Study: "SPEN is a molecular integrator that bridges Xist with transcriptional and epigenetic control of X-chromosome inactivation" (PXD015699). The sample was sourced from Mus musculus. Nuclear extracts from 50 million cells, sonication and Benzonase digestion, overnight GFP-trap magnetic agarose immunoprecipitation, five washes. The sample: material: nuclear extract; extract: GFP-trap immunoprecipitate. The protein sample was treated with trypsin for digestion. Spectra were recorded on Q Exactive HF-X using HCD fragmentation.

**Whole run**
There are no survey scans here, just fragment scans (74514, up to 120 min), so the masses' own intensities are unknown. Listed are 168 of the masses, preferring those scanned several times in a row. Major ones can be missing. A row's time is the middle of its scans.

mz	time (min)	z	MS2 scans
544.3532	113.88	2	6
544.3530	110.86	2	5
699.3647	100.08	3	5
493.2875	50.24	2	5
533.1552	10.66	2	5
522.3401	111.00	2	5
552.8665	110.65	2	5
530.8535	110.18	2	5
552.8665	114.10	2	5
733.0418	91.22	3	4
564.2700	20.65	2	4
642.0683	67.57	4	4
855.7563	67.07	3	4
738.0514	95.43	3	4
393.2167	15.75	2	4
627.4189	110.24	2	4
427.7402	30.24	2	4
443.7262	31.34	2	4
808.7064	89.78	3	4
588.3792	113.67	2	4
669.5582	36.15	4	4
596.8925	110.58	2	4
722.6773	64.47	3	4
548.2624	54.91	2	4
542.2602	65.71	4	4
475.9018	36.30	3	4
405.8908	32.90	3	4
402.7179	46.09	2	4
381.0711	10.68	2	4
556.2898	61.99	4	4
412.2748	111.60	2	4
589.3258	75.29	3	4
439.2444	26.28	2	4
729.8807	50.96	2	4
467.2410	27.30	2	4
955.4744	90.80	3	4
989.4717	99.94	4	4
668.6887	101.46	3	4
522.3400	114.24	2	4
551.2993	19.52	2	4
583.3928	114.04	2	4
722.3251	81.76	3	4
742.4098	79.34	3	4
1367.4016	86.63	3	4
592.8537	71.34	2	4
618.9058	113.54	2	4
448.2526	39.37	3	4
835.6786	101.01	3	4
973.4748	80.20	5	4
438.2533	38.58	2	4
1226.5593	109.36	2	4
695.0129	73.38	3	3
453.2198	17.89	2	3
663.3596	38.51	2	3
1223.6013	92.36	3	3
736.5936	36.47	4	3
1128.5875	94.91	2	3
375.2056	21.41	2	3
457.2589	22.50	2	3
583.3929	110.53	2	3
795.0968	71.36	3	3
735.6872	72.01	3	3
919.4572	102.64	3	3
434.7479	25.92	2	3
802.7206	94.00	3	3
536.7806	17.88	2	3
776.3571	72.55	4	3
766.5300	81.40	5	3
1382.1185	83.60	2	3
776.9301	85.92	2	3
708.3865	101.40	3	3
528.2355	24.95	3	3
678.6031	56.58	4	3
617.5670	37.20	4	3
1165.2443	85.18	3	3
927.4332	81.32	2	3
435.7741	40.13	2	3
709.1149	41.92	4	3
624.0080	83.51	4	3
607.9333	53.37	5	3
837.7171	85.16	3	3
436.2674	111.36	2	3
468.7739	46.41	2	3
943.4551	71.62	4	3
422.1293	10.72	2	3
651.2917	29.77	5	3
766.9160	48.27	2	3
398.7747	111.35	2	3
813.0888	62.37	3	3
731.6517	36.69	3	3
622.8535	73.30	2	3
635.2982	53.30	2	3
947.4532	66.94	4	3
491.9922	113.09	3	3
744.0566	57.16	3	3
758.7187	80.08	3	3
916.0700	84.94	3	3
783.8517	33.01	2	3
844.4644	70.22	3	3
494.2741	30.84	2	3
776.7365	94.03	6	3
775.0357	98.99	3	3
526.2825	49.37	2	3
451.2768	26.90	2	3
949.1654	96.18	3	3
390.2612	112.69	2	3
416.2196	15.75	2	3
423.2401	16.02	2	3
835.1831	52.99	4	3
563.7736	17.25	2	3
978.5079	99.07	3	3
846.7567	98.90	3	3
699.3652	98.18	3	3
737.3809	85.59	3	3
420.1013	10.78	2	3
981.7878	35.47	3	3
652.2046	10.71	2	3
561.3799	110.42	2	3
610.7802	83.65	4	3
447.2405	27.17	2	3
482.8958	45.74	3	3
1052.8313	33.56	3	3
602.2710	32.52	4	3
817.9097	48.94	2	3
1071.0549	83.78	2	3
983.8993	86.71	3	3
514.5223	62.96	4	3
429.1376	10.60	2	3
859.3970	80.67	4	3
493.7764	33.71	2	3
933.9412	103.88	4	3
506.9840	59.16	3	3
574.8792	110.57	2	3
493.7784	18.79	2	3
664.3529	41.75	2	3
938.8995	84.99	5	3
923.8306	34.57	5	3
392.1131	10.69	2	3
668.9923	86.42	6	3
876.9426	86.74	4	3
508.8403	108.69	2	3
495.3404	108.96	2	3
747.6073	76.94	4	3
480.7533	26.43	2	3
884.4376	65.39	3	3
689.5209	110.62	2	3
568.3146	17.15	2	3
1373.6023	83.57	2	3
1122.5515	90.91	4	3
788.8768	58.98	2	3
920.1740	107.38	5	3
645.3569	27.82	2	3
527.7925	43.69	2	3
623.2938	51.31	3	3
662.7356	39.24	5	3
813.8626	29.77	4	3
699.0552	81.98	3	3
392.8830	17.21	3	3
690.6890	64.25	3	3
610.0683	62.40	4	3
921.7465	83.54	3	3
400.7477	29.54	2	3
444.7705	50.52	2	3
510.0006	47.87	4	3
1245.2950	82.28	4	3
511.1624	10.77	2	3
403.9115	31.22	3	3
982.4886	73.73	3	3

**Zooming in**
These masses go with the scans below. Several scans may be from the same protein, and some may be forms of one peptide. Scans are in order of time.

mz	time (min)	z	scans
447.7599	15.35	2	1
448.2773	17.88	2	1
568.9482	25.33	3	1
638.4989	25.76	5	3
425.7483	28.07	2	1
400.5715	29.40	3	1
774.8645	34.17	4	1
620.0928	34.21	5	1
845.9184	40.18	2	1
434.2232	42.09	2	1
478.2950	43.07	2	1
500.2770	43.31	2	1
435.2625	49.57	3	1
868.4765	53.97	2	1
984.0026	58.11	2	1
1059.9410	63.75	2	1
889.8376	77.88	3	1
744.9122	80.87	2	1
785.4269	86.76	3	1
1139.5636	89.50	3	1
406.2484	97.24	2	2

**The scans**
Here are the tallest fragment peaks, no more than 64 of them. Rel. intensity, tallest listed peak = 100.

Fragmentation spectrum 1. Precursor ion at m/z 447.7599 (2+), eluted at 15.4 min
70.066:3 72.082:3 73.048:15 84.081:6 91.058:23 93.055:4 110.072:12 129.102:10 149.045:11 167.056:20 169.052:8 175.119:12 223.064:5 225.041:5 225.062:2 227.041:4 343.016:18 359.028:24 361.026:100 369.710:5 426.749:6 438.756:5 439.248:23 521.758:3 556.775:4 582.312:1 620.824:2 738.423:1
Matched peaks:
ion	m/z
precursor-NH3²⁺	439.248
y1	175.119
imm H	110.072
precursor-H2O²⁺	438.756
y6²⁺	369.710
imm V	72.082
y5	582.312
y6	738.423
Call: RRHVGNR, 95%
Source protein: Transformer-2 protein homolog beta (Tra2b, P62996)

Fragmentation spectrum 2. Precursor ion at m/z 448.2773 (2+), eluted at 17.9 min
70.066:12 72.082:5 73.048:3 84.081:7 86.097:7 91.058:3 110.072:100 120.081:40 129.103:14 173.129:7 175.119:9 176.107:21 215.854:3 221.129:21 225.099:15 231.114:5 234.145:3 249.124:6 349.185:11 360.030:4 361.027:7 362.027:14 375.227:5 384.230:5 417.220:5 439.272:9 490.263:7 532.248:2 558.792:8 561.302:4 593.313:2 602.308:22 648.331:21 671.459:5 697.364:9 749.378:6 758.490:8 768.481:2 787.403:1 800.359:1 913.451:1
Matched peaks:
ion	m/z
imm H	110.072
b2	225.099
y1-H2O	129.103
precursor-H2O²⁺	439.272
y7	758.490
imm L/I	86.097
imm K-NH3	84.081
y6	671.459
b7²⁺	375.227
Call: HSAAILRK, 40%; else something else, 60%
Source protein: Transcription factor Sp2 (Sp2, Q9D2H6), if the peptide is right

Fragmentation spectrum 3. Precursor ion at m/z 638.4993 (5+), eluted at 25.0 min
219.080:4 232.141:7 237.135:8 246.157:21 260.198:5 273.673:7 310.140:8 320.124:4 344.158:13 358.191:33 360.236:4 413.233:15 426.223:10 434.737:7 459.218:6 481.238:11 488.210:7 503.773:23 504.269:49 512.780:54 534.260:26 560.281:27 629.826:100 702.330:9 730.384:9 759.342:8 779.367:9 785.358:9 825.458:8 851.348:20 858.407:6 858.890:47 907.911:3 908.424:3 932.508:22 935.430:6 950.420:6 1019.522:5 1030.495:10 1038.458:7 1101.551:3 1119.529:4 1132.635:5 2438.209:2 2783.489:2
Matched peaks: no ion series assigned
Call: no peptide assigned

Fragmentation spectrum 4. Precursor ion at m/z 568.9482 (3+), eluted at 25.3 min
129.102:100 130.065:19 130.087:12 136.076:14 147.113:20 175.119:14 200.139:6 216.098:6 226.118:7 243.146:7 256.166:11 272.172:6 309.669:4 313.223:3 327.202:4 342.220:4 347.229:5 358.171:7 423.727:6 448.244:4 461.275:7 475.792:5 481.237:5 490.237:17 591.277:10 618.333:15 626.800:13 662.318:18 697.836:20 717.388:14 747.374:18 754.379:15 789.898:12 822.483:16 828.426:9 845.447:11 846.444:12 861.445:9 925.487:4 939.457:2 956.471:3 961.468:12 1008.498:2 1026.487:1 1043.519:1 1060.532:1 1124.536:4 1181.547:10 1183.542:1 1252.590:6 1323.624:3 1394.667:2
Matched peaks:
ion	m/z
y1-H2O	129.102
y1	147.113
y6	717.388
y1-NH3	130.087
y7	845.447
y7-NH3	828.426
y4	461.275
b2-NH3	226.118
b2	243.146
b3	358.171
y3	347.229
y8-NH3	956.471
y9-NH3	1043.519
y9	1060.532
Call: NKDWTSQQQQNSIK, 99%
Source protein: Nibrin (Nbn, Q9R207)
Probably co-isolated: KALAAAGYDVEKNNSR (3+, m/z 569.63): y1 175.119, b2 200.139, b3 313.223, y4 490.237, y5 618.333, y6 747.374, y7 846.444, b9 861.445, y8 961.468, y9 1124.536, y10 1181.547, y11 1252.590, y12 1323.624, y13 1394.667

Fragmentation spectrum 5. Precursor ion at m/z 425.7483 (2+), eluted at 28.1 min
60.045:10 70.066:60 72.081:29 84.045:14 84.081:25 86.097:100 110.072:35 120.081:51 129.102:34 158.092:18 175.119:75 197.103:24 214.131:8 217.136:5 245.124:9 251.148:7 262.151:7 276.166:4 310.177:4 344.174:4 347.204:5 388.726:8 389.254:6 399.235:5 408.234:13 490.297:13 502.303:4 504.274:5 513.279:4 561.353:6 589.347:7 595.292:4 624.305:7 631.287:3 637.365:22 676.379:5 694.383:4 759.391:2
Matched peaks:
ion	m/z
y1	175.119
imm F	120.081
imm K-NH3	84.081
y1-NH3	158.092
imm S	60.045
y2-NH3	245.124
y2	262.151
b6	589.347
a6	561.353
b7	676.379
Call: KFGAKGSR, 65%; else something else, 35%
Source protein: N-acetylgalactosamine kinase (Galk2, Q68FH4), if the peptide is right

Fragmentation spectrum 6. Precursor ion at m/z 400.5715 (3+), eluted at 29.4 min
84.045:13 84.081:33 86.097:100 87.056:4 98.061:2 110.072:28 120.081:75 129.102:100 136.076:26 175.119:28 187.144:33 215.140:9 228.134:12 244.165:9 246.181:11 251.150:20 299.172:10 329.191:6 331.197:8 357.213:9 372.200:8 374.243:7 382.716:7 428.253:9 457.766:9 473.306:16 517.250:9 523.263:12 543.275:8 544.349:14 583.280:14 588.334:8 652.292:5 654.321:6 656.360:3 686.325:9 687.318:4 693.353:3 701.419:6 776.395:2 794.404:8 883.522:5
Matched peaks:
ion	m/z
imm L/I	86.097
y1-H2O	129.102
imm K-NH3	84.081
y4	473.306
y5	544.349
imm E-H2O	84.045
y2	246.181
b3-H2O	299.172
y3-NH3	357.213
b5	543.275
y3	374.243
y8	883.522
b6	656.360
Call: STKPELAVQVK, 99%
Source protein: Nibrin (Nbn, Q9R207)

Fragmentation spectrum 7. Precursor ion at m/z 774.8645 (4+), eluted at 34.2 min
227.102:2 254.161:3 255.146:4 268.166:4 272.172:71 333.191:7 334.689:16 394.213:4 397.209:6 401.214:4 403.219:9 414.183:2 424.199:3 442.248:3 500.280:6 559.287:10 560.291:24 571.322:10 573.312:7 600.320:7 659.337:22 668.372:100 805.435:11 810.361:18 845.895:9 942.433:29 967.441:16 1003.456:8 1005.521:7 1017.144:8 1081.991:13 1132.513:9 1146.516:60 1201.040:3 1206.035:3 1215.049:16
Matched peaks:
ion	m/z
y6	668.372
y2	272.172
b24²⁺	1146.516
b29³⁺	942.433
b14²⁺	659.337
b25³⁺	810.361
b20²⁺	967.441
y6²⁺	334.689
b25²⁺	1215.049
b23²⁺	1081.991
y7	805.435
y5	571.322
y7²⁺	403.219
b17²⁺	845.895
y9	1005.521
b12²⁺	573.312
y4	500.280
internal-PAVE	397.209
y7-H2O²⁺	394.213
y2-NH3	255.146
y3	401.214
internal-PIG	268.166
b3	442.248
b25-H2O²⁺	1206.035
y2-H2O	254.161
internal-EP	227.102
Call: ERRPGGAGGPPIGDEDEGGEASAEHPAVEPR, 90%
Source protein: Protein phosphatase 1 regulatory subunit 12C (Ppp1r12c, Q3UMT1)

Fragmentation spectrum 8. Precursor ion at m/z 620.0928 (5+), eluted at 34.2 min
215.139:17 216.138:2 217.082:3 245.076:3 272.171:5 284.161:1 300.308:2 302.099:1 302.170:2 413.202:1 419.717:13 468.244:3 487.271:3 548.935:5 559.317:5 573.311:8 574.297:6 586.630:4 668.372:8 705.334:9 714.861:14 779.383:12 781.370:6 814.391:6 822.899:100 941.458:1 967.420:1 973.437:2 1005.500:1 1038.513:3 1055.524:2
The same neutral mass as scan 7, at another charge and at about the same time. Shared peaks include scan 7's b12²⁺, y2, y6 and y9.
Matched peaks:
ion	m/z
b9²⁺	419.717
y6	668.372
b12²⁺	573.311
b16²⁺	781.370
y2	272.171
b10²⁺	468.244
y9	1005.500
internal-GDE	302.099
Call: ERRPGGAGGPPIGDEDEGGEASAEHPAVEPR, 90%
Source protein: Protein phosphatase 1 regulatory subunit 12C (Ppp1r12c, Q3UMT1)

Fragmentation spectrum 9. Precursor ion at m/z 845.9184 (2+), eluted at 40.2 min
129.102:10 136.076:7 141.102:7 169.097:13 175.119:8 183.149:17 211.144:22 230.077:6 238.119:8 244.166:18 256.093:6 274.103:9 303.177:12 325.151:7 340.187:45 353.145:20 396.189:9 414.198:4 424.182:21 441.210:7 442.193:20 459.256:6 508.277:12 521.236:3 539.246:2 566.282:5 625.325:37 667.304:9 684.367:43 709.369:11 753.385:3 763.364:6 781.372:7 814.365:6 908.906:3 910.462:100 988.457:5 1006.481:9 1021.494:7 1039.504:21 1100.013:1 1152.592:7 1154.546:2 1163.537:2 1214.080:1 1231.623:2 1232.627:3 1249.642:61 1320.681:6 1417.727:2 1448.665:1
Matched peaks:
ion	m/z
y9	910.462
y12	1249.642
internal-PLE	340.187
y7	684.367
y12²⁺	625.325
internal-PL	211.144
y10	1039.504
b5-H2O	424.182
b5	442.193
b4-H2O	353.145
y2	244.166
internal-PL-CO	183.149
internal-PA	169.097
internal-PAPLE	508.277
y14²⁺	709.369
y1-H2O	129.102
b3	274.103
internal-PGASQ	441.210
b8	781.372
y10-H2O	1021.494
internal-PA-CO	141.102
y11	1152.592
b8-H2O	763.364
b3-H2O	256.093
y13	1320.681
y4	459.256
internal-PLEPE	566.282
a5	414.198
y12-H2O M+1	1232.627
b6-H2O	521.236
y12-H2O	1231.623
y14	1417.727
b6	539.246
Call: EGSPAPLEPEPGASQPK, 99%
Source protein: Forkhead box protein K2 (Foxk2, Q3UCQ1)

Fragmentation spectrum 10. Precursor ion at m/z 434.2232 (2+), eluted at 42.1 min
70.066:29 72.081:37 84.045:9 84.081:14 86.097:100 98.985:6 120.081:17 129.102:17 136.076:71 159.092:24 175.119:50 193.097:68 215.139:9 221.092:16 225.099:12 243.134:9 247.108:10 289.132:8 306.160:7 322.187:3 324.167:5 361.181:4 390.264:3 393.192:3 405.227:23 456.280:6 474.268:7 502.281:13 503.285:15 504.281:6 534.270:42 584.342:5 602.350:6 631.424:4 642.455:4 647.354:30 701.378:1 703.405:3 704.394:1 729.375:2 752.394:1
Matched peaks:
ion	m/z
imm L/I	86.097
imm Y	136.076
a2	193.097
y1	175.119
y4	534.270
imm V	72.081
y5	647.354
y3	405.227
b2	221.092
internal-IE-CO	215.139
imm E-H2O	84.045
internal-IE	243.134
y2-NH3	289.132
y2	306.160
Call: GYIEVMR, 99%
Source protein: Protein phosphatase 1 regulatory subunit 12C (Ppp1r12c, Q3UMT1)

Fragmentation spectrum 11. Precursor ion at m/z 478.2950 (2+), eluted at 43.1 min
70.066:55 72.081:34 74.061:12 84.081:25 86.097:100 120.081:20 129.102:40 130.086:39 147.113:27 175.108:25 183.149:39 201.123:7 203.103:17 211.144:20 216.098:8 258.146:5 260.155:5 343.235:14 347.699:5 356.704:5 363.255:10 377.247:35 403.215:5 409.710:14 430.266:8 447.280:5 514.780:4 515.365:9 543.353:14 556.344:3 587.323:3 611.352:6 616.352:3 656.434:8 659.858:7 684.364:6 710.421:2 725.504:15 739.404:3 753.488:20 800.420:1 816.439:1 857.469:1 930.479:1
Matched peaks:
ion	m/z
imm L/I	86.097
imm P	70.066
y1-H2O	129.102
internal-PL-CO	183.149
y1-NH3	130.086
y7²⁺	377.247
imm V	72.081
y1	147.113
a2	175.108
imm K-NH3	84.081
internal-PL	211.144
y7	753.488
b2	203.103
y5	543.353
y3	343.235
a1	74.061
y6	656.434
y4	430.266
internal-LS	201.123
Call: TTPLLSPVK, 99%
Source protein: Ankyrin repeat and LEM domain-containing protein 2 (Ankle2, Q6P1H6)
Probably co-isolated: KNPSIAVPIVLKR (3+, m/z 478.98): y4 515.365, b6 611.352, b7 710.421, y6 725.504

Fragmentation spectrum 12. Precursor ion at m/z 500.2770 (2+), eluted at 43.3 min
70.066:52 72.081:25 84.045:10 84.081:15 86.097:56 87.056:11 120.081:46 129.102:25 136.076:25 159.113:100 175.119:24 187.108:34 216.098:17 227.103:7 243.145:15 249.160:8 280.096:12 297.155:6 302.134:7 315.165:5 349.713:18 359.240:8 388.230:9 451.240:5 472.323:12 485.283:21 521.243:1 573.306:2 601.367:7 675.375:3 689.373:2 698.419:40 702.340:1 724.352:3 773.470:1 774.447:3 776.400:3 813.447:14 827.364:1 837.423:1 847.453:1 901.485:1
Matched peaks:
ion	m/z
a2	159.113
imm L/I	86.097
imm P	70.066
y6	698.419
b2	187.108
imm V	72.081
y1	175.119
y6²⁺	349.713
y7	813.447
y4	472.323
imm E-H2O	84.045
y3	359.240
internal-PE	227.103
y5	601.367
b3	302.134
Call: SVDPEIIAR, 99%
Source protein: ATP-dependent zinc metalloprotease YME1L1 (Yme1l1, O88967)

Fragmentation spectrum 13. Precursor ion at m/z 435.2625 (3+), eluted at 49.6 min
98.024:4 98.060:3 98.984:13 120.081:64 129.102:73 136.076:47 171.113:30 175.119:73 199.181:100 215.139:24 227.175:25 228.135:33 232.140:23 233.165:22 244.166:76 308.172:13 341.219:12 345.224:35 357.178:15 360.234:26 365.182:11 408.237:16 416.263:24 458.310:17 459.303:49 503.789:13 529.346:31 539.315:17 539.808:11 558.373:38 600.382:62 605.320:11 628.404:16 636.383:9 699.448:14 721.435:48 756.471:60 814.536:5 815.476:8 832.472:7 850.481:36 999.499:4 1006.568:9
Matched peaks:
ion	m/z
a2	199.181
y1-H2O	129.102
y4	459.303
y6	721.435
imm Y	136.076
y5	558.373
y7	850.481
internal-AGV	228.135
y3	360.234
b2	227.175
y10²⁺	539.315
internal-AGVE	357.178
y9²⁺	503.789
y9	1006.568
y7-H2O	832.472
Call: LLAGVEYVVGRK, 99%
Source protein: Nibrin (Nbn, Q9R207)
Probably co-isolated: IGVAILQR (2+, m/z 435.28): b2 171.113, y1 175.119, b4 341.219, y3 416.263, y4 529.346, y5 600.382, y6 699.448, y7 756.471

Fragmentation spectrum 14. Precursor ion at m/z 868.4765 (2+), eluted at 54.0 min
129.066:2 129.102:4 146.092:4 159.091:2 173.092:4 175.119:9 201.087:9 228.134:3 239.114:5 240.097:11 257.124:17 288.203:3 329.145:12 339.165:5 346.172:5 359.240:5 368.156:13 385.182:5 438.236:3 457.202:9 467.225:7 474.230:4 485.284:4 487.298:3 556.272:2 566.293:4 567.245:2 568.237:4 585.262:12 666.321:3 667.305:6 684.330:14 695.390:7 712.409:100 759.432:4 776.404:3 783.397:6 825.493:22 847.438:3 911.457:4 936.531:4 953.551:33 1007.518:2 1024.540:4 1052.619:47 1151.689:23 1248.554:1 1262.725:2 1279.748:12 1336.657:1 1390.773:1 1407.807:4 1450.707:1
Matched peaks:
ion	m/z
y6	712.409
y9	1052.619
y8	953.551
y10	1151.689
y7	825.493
internal-QQ	257.124
b6	684.330
b3	329.145
b5	585.262
y11	1279.748
y1	175.119
b4	457.202
b2	201.087
b7	783.397
b6-NH3	667.305
internal-QQQ	385.182
y3	359.240
b5-NH3	568.237
y8-NH3	936.531
b9	1024.540
a2	173.092
b8	911.457
y12	1407.807
b6-H2O	666.321
y2	288.203
y4	487.298
internal-QV	228.134
y11-NH3	1262.725
b9-NH3	1007.518
y12-NH3	1390.773
Call: AEQQQVVQIPQQALR, 99%
Source protein: Transcription factor Sp2 (Sp2, Q9D2H6)

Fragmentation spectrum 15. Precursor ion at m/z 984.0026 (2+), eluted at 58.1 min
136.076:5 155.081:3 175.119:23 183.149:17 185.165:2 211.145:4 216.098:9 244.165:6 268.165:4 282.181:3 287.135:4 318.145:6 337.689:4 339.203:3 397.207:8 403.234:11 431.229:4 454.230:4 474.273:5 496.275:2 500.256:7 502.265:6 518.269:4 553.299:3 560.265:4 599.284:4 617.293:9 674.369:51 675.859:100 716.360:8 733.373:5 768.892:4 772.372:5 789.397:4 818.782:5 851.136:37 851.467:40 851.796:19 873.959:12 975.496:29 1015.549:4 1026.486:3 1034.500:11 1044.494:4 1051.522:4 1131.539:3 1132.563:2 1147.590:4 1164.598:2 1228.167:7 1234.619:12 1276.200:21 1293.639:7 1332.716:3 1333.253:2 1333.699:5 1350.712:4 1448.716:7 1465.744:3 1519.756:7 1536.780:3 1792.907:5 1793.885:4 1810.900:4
Matched peaks:
ion	m/z
y11²⁺	675.859
y5	674.369
precursor-NH3²⁺	975.496
y1	175.119
internal-PI-CO	183.149
y10-NH3	1234.619
y15²⁺	873.959
a4	403.234
y8-NH3	1034.500
internal-QS	216.098
b6	617.293
internal-PIAD	397.207
b7	716.360
b12	1293.639
y12-NH3	1448.716
y13-NH3	1519.756
internal-QQSR	500.256
b3	318.145
b5	502.265
a5	474.273
y12²⁺	733.373
imm Y	136.076
y6-NH3	772.372
b6-H2O	599.284
y13²⁺	768.892
b4	431.229
y9-NH3	1147.590
y6	789.397
y8	1051.522
internal-GPI	268.165
y11	1350.712
b10	1015.549
internal-PI	211.145
internal-PIA	282.181
y12	1465.744
y13	1536.780
internal-GPIA	339.203
internal-GP	155.081
internal-PIADV	496.275
Call: YGPIADVSIVYDQQSRR, 99%
Source protein: Transformer-2 protein homolog beta (Tra2b, P62996)

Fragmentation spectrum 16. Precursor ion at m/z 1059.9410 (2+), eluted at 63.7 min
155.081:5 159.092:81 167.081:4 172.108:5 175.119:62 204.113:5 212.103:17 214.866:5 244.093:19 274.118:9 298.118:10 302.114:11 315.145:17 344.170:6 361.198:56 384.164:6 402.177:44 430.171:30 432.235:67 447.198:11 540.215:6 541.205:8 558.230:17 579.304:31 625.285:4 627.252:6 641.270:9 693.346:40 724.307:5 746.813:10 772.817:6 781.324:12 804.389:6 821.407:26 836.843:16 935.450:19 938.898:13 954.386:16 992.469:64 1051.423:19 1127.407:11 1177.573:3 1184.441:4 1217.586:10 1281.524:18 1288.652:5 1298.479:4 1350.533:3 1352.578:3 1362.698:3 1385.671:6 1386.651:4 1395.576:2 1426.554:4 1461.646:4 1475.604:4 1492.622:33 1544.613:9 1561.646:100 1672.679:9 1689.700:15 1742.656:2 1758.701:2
Matched peaks: no ion series assigned
Call: not identified

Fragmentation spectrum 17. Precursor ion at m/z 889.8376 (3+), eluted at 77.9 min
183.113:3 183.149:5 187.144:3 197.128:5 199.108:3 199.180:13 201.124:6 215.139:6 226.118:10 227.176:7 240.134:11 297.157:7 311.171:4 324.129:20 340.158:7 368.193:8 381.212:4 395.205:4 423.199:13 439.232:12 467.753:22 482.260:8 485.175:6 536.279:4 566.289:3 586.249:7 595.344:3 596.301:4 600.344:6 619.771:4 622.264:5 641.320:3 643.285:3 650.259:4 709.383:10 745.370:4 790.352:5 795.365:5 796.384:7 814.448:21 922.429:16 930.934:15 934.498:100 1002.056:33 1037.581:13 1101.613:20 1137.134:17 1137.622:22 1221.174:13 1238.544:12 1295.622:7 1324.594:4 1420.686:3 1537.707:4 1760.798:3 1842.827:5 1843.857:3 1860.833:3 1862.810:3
Matched peaks:
ion	m/z
y18²⁺	1002.056
y24³⁺	814.448
y21²⁺	1101.613
y22²⁺	1137.134
y24²⁺	1221.174
y19²⁺	1037.581
a2	199.180
b2	227.176
Call: LLPAAGAAPGEPYRLLAGVEYVVGRK, 60%; else something else, 40%
Source protein: Nibrin (Nbn, Q9R207), if the peptide is right
Probably co-isolated: EGHVYGFGLSNYHQLGTPGTGSCFIPQNLTSFK (4+, m/z 889.93): b3 324.129, b4 423.199, y4 482.260, y5 595.344, b6 643.285, b7 790.352, y8 934.498, b12 1324.594

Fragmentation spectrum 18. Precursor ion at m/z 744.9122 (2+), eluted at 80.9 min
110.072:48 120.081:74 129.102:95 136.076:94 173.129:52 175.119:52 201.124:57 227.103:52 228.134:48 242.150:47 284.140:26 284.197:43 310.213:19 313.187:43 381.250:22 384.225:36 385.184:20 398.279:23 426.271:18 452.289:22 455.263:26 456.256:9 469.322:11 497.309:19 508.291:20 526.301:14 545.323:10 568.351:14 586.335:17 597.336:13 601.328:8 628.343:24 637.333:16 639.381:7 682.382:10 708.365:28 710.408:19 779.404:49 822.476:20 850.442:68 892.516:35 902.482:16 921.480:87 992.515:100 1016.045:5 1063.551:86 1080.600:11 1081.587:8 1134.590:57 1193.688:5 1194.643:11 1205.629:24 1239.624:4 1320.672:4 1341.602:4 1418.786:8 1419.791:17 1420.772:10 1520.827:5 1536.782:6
Matched peaks:
ion	m/z
y10	992.515
imm Y	136.076
y9	921.480
y11	1063.551
y8	850.442
y12	1134.590
y1	175.119
y7	779.404
internal-GLA	242.150
b3	284.197
internal-GLAA	313.187
y6	708.365
y13	1205.629
a5	398.279
y4	508.291
b6	497.309
b5	426.271
y5	637.333
b7	568.351
b8	639.381
Call: LGLAAAAAAAAELYGR, 99%
Source protein: Zinc finger protein ZIC 5 (Zic5, Q7TQ40)

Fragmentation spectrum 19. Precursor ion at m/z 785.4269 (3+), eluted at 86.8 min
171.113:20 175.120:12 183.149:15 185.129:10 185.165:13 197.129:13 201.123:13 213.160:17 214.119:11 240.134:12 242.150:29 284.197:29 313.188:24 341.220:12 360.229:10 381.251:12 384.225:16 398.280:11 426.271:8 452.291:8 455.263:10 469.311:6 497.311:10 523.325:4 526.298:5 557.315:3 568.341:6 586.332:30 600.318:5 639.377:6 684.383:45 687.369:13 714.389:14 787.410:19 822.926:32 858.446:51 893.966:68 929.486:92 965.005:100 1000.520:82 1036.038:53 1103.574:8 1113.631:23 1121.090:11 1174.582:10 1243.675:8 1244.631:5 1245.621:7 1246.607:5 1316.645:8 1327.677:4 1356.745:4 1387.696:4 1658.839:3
Against scan 18, the neutral mass is about 865.45 Da heavier. Shared peaks include scan 18's b3, b5, b6, b7, b8 and y1.
Matched peaks:
ion	m/z
y19²⁺	965.005
y18²⁺	929.486
y20²⁺	1000.520
y17²⁺	893.966
y21²⁺	1036.038
y16²⁺	858.446
y6	684.383
y15²⁺	822.926
b3	284.197
internal-GLA	242.150
internal-GLAA	313.188
b2	171.113
y14²⁺	787.410
y12²⁺	687.369
y1	175.120
internal-AAA	214.119
y23²⁺	1121.090
b6	497.311
internal-LA	185.129
b5	426.271
b8	639.377
b7	568.341
a6	469.311
Call: LGLAAAAAAAAELYGRAEPPFAPR, 99%
Source protein: Zinc finger protein ZIC 5 (Zic5, Q7TQ40)

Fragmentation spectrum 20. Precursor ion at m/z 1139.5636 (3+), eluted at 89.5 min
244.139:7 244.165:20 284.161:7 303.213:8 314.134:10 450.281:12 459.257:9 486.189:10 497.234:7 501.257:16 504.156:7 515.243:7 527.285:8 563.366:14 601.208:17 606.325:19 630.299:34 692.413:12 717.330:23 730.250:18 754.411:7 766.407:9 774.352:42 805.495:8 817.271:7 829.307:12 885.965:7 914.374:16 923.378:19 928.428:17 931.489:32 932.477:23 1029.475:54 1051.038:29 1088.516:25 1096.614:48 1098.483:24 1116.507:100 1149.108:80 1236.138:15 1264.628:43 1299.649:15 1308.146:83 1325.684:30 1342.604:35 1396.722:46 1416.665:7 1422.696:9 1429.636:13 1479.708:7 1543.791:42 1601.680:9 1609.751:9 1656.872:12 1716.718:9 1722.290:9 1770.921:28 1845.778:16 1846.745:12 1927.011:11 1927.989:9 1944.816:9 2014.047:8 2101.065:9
Matched peaks:
ion	m/z
b15-NH3	1396.722
y8	931.489
y2	244.165
y5	606.325
y23-H2O²⁺	1299.649
y4	459.257
y12	1416.665
y9-NH3²⁺	515.243
Call: AAVSASLSNMVLAPTLQSMQQNQDPEVFSQPK, 60%; else something else, 40%
Source protein: mRNA-decapping enzyme 1A (Dcp1a, Q91YD3), if the peptide is right

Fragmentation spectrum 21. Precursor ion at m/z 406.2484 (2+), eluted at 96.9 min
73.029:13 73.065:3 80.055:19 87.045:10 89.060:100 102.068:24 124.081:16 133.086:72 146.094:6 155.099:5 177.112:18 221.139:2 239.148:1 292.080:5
Matched peaks: no ion series assigned
Call: KGPTRPR, 35%; else something else, 65%
Source protein: Protein KRBA1 (Krba1, Q6NXZ1) (or a close relative), if the peptide is right

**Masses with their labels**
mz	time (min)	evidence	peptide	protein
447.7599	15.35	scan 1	RRHVGNR	Tra2b
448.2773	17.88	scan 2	HSAAILRK (only a guess)	Sp2, if the peptide is right
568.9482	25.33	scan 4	NKDWTSQQQQNSIK	Nbn
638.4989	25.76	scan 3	not assigned	-
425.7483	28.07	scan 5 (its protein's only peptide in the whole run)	KFGAKGSR (uncertain)	Galk2, if the peptide is right (rests on one peptide)
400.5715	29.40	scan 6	STKPELAVQVK	Nbn
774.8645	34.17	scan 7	ERRPGGAGGPPIGDEDEGGEASAEHPAVEPR	Ppp1r12c
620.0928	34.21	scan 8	ERRPGGAGGPPIGDEDEGGEASAEHPAVEPR	Ppp1r12c
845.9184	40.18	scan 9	EGSPAPLEPEPGASQPK	Foxk2
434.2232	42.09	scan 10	GYIEVMR	Ppp1r12c
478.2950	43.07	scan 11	TTPLLSPVK	Ankle2
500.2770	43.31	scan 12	SVDPEIIAR	Yme1l1
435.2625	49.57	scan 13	LLAGVEYVVGRK	Nbn
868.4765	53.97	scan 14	AEQQQVVQIPQQALR	Sp2
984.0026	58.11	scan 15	YGPIADVSIVYDQQSRR	Tra2b
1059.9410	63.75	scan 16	not assigned	-
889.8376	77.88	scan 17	LLPAAGAAPGEPYRLLAGVEYVVGRK (uncertain)	Nbn, if the peptide is right
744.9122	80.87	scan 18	LGLAAAAAAAAELYGR	Zic5
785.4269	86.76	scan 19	LGLAAAAAAAAELYGRAEPPFAPR	Zic5
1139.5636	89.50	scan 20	AAVSASLSNMVLAPTLQSMQQNQDPEVFSQPK (uncertain)	Dcp1a, if the peptide is right
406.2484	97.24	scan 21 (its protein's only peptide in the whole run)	KGPTRPR (only a guess)	Krba1 (or a close relative), if the peptide is right (rests on one peptide)

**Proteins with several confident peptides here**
- Scans 1 and 15: 2 peptides of Transformer-2 protein homolog beta (Tra2b, P62996). These scans cover residues 105-111 and 141-157 of its 288 residues.
- Scans 4, 6 and 13: 3 peptides of Nibrin (Nbn, Q9R207). These scans cover residues 18-29, 443-456 and 567-577 of its 751 residues. Scan 17 may belong here too.
- Scans 7, 8 and 10: 2 peptides of Protein phosphatase 1 regulatory subunit 12C (Ppp1r12c, Q3UMT1). These scans cover residues 242-248 and 366-396 of its 782 residues.
- Scans 18 and 19: 2 peptides of Zinc finger protein ZIC 5 (Zic5, Q7TQ40). These scans cover residues 257-280 of its 622 residues.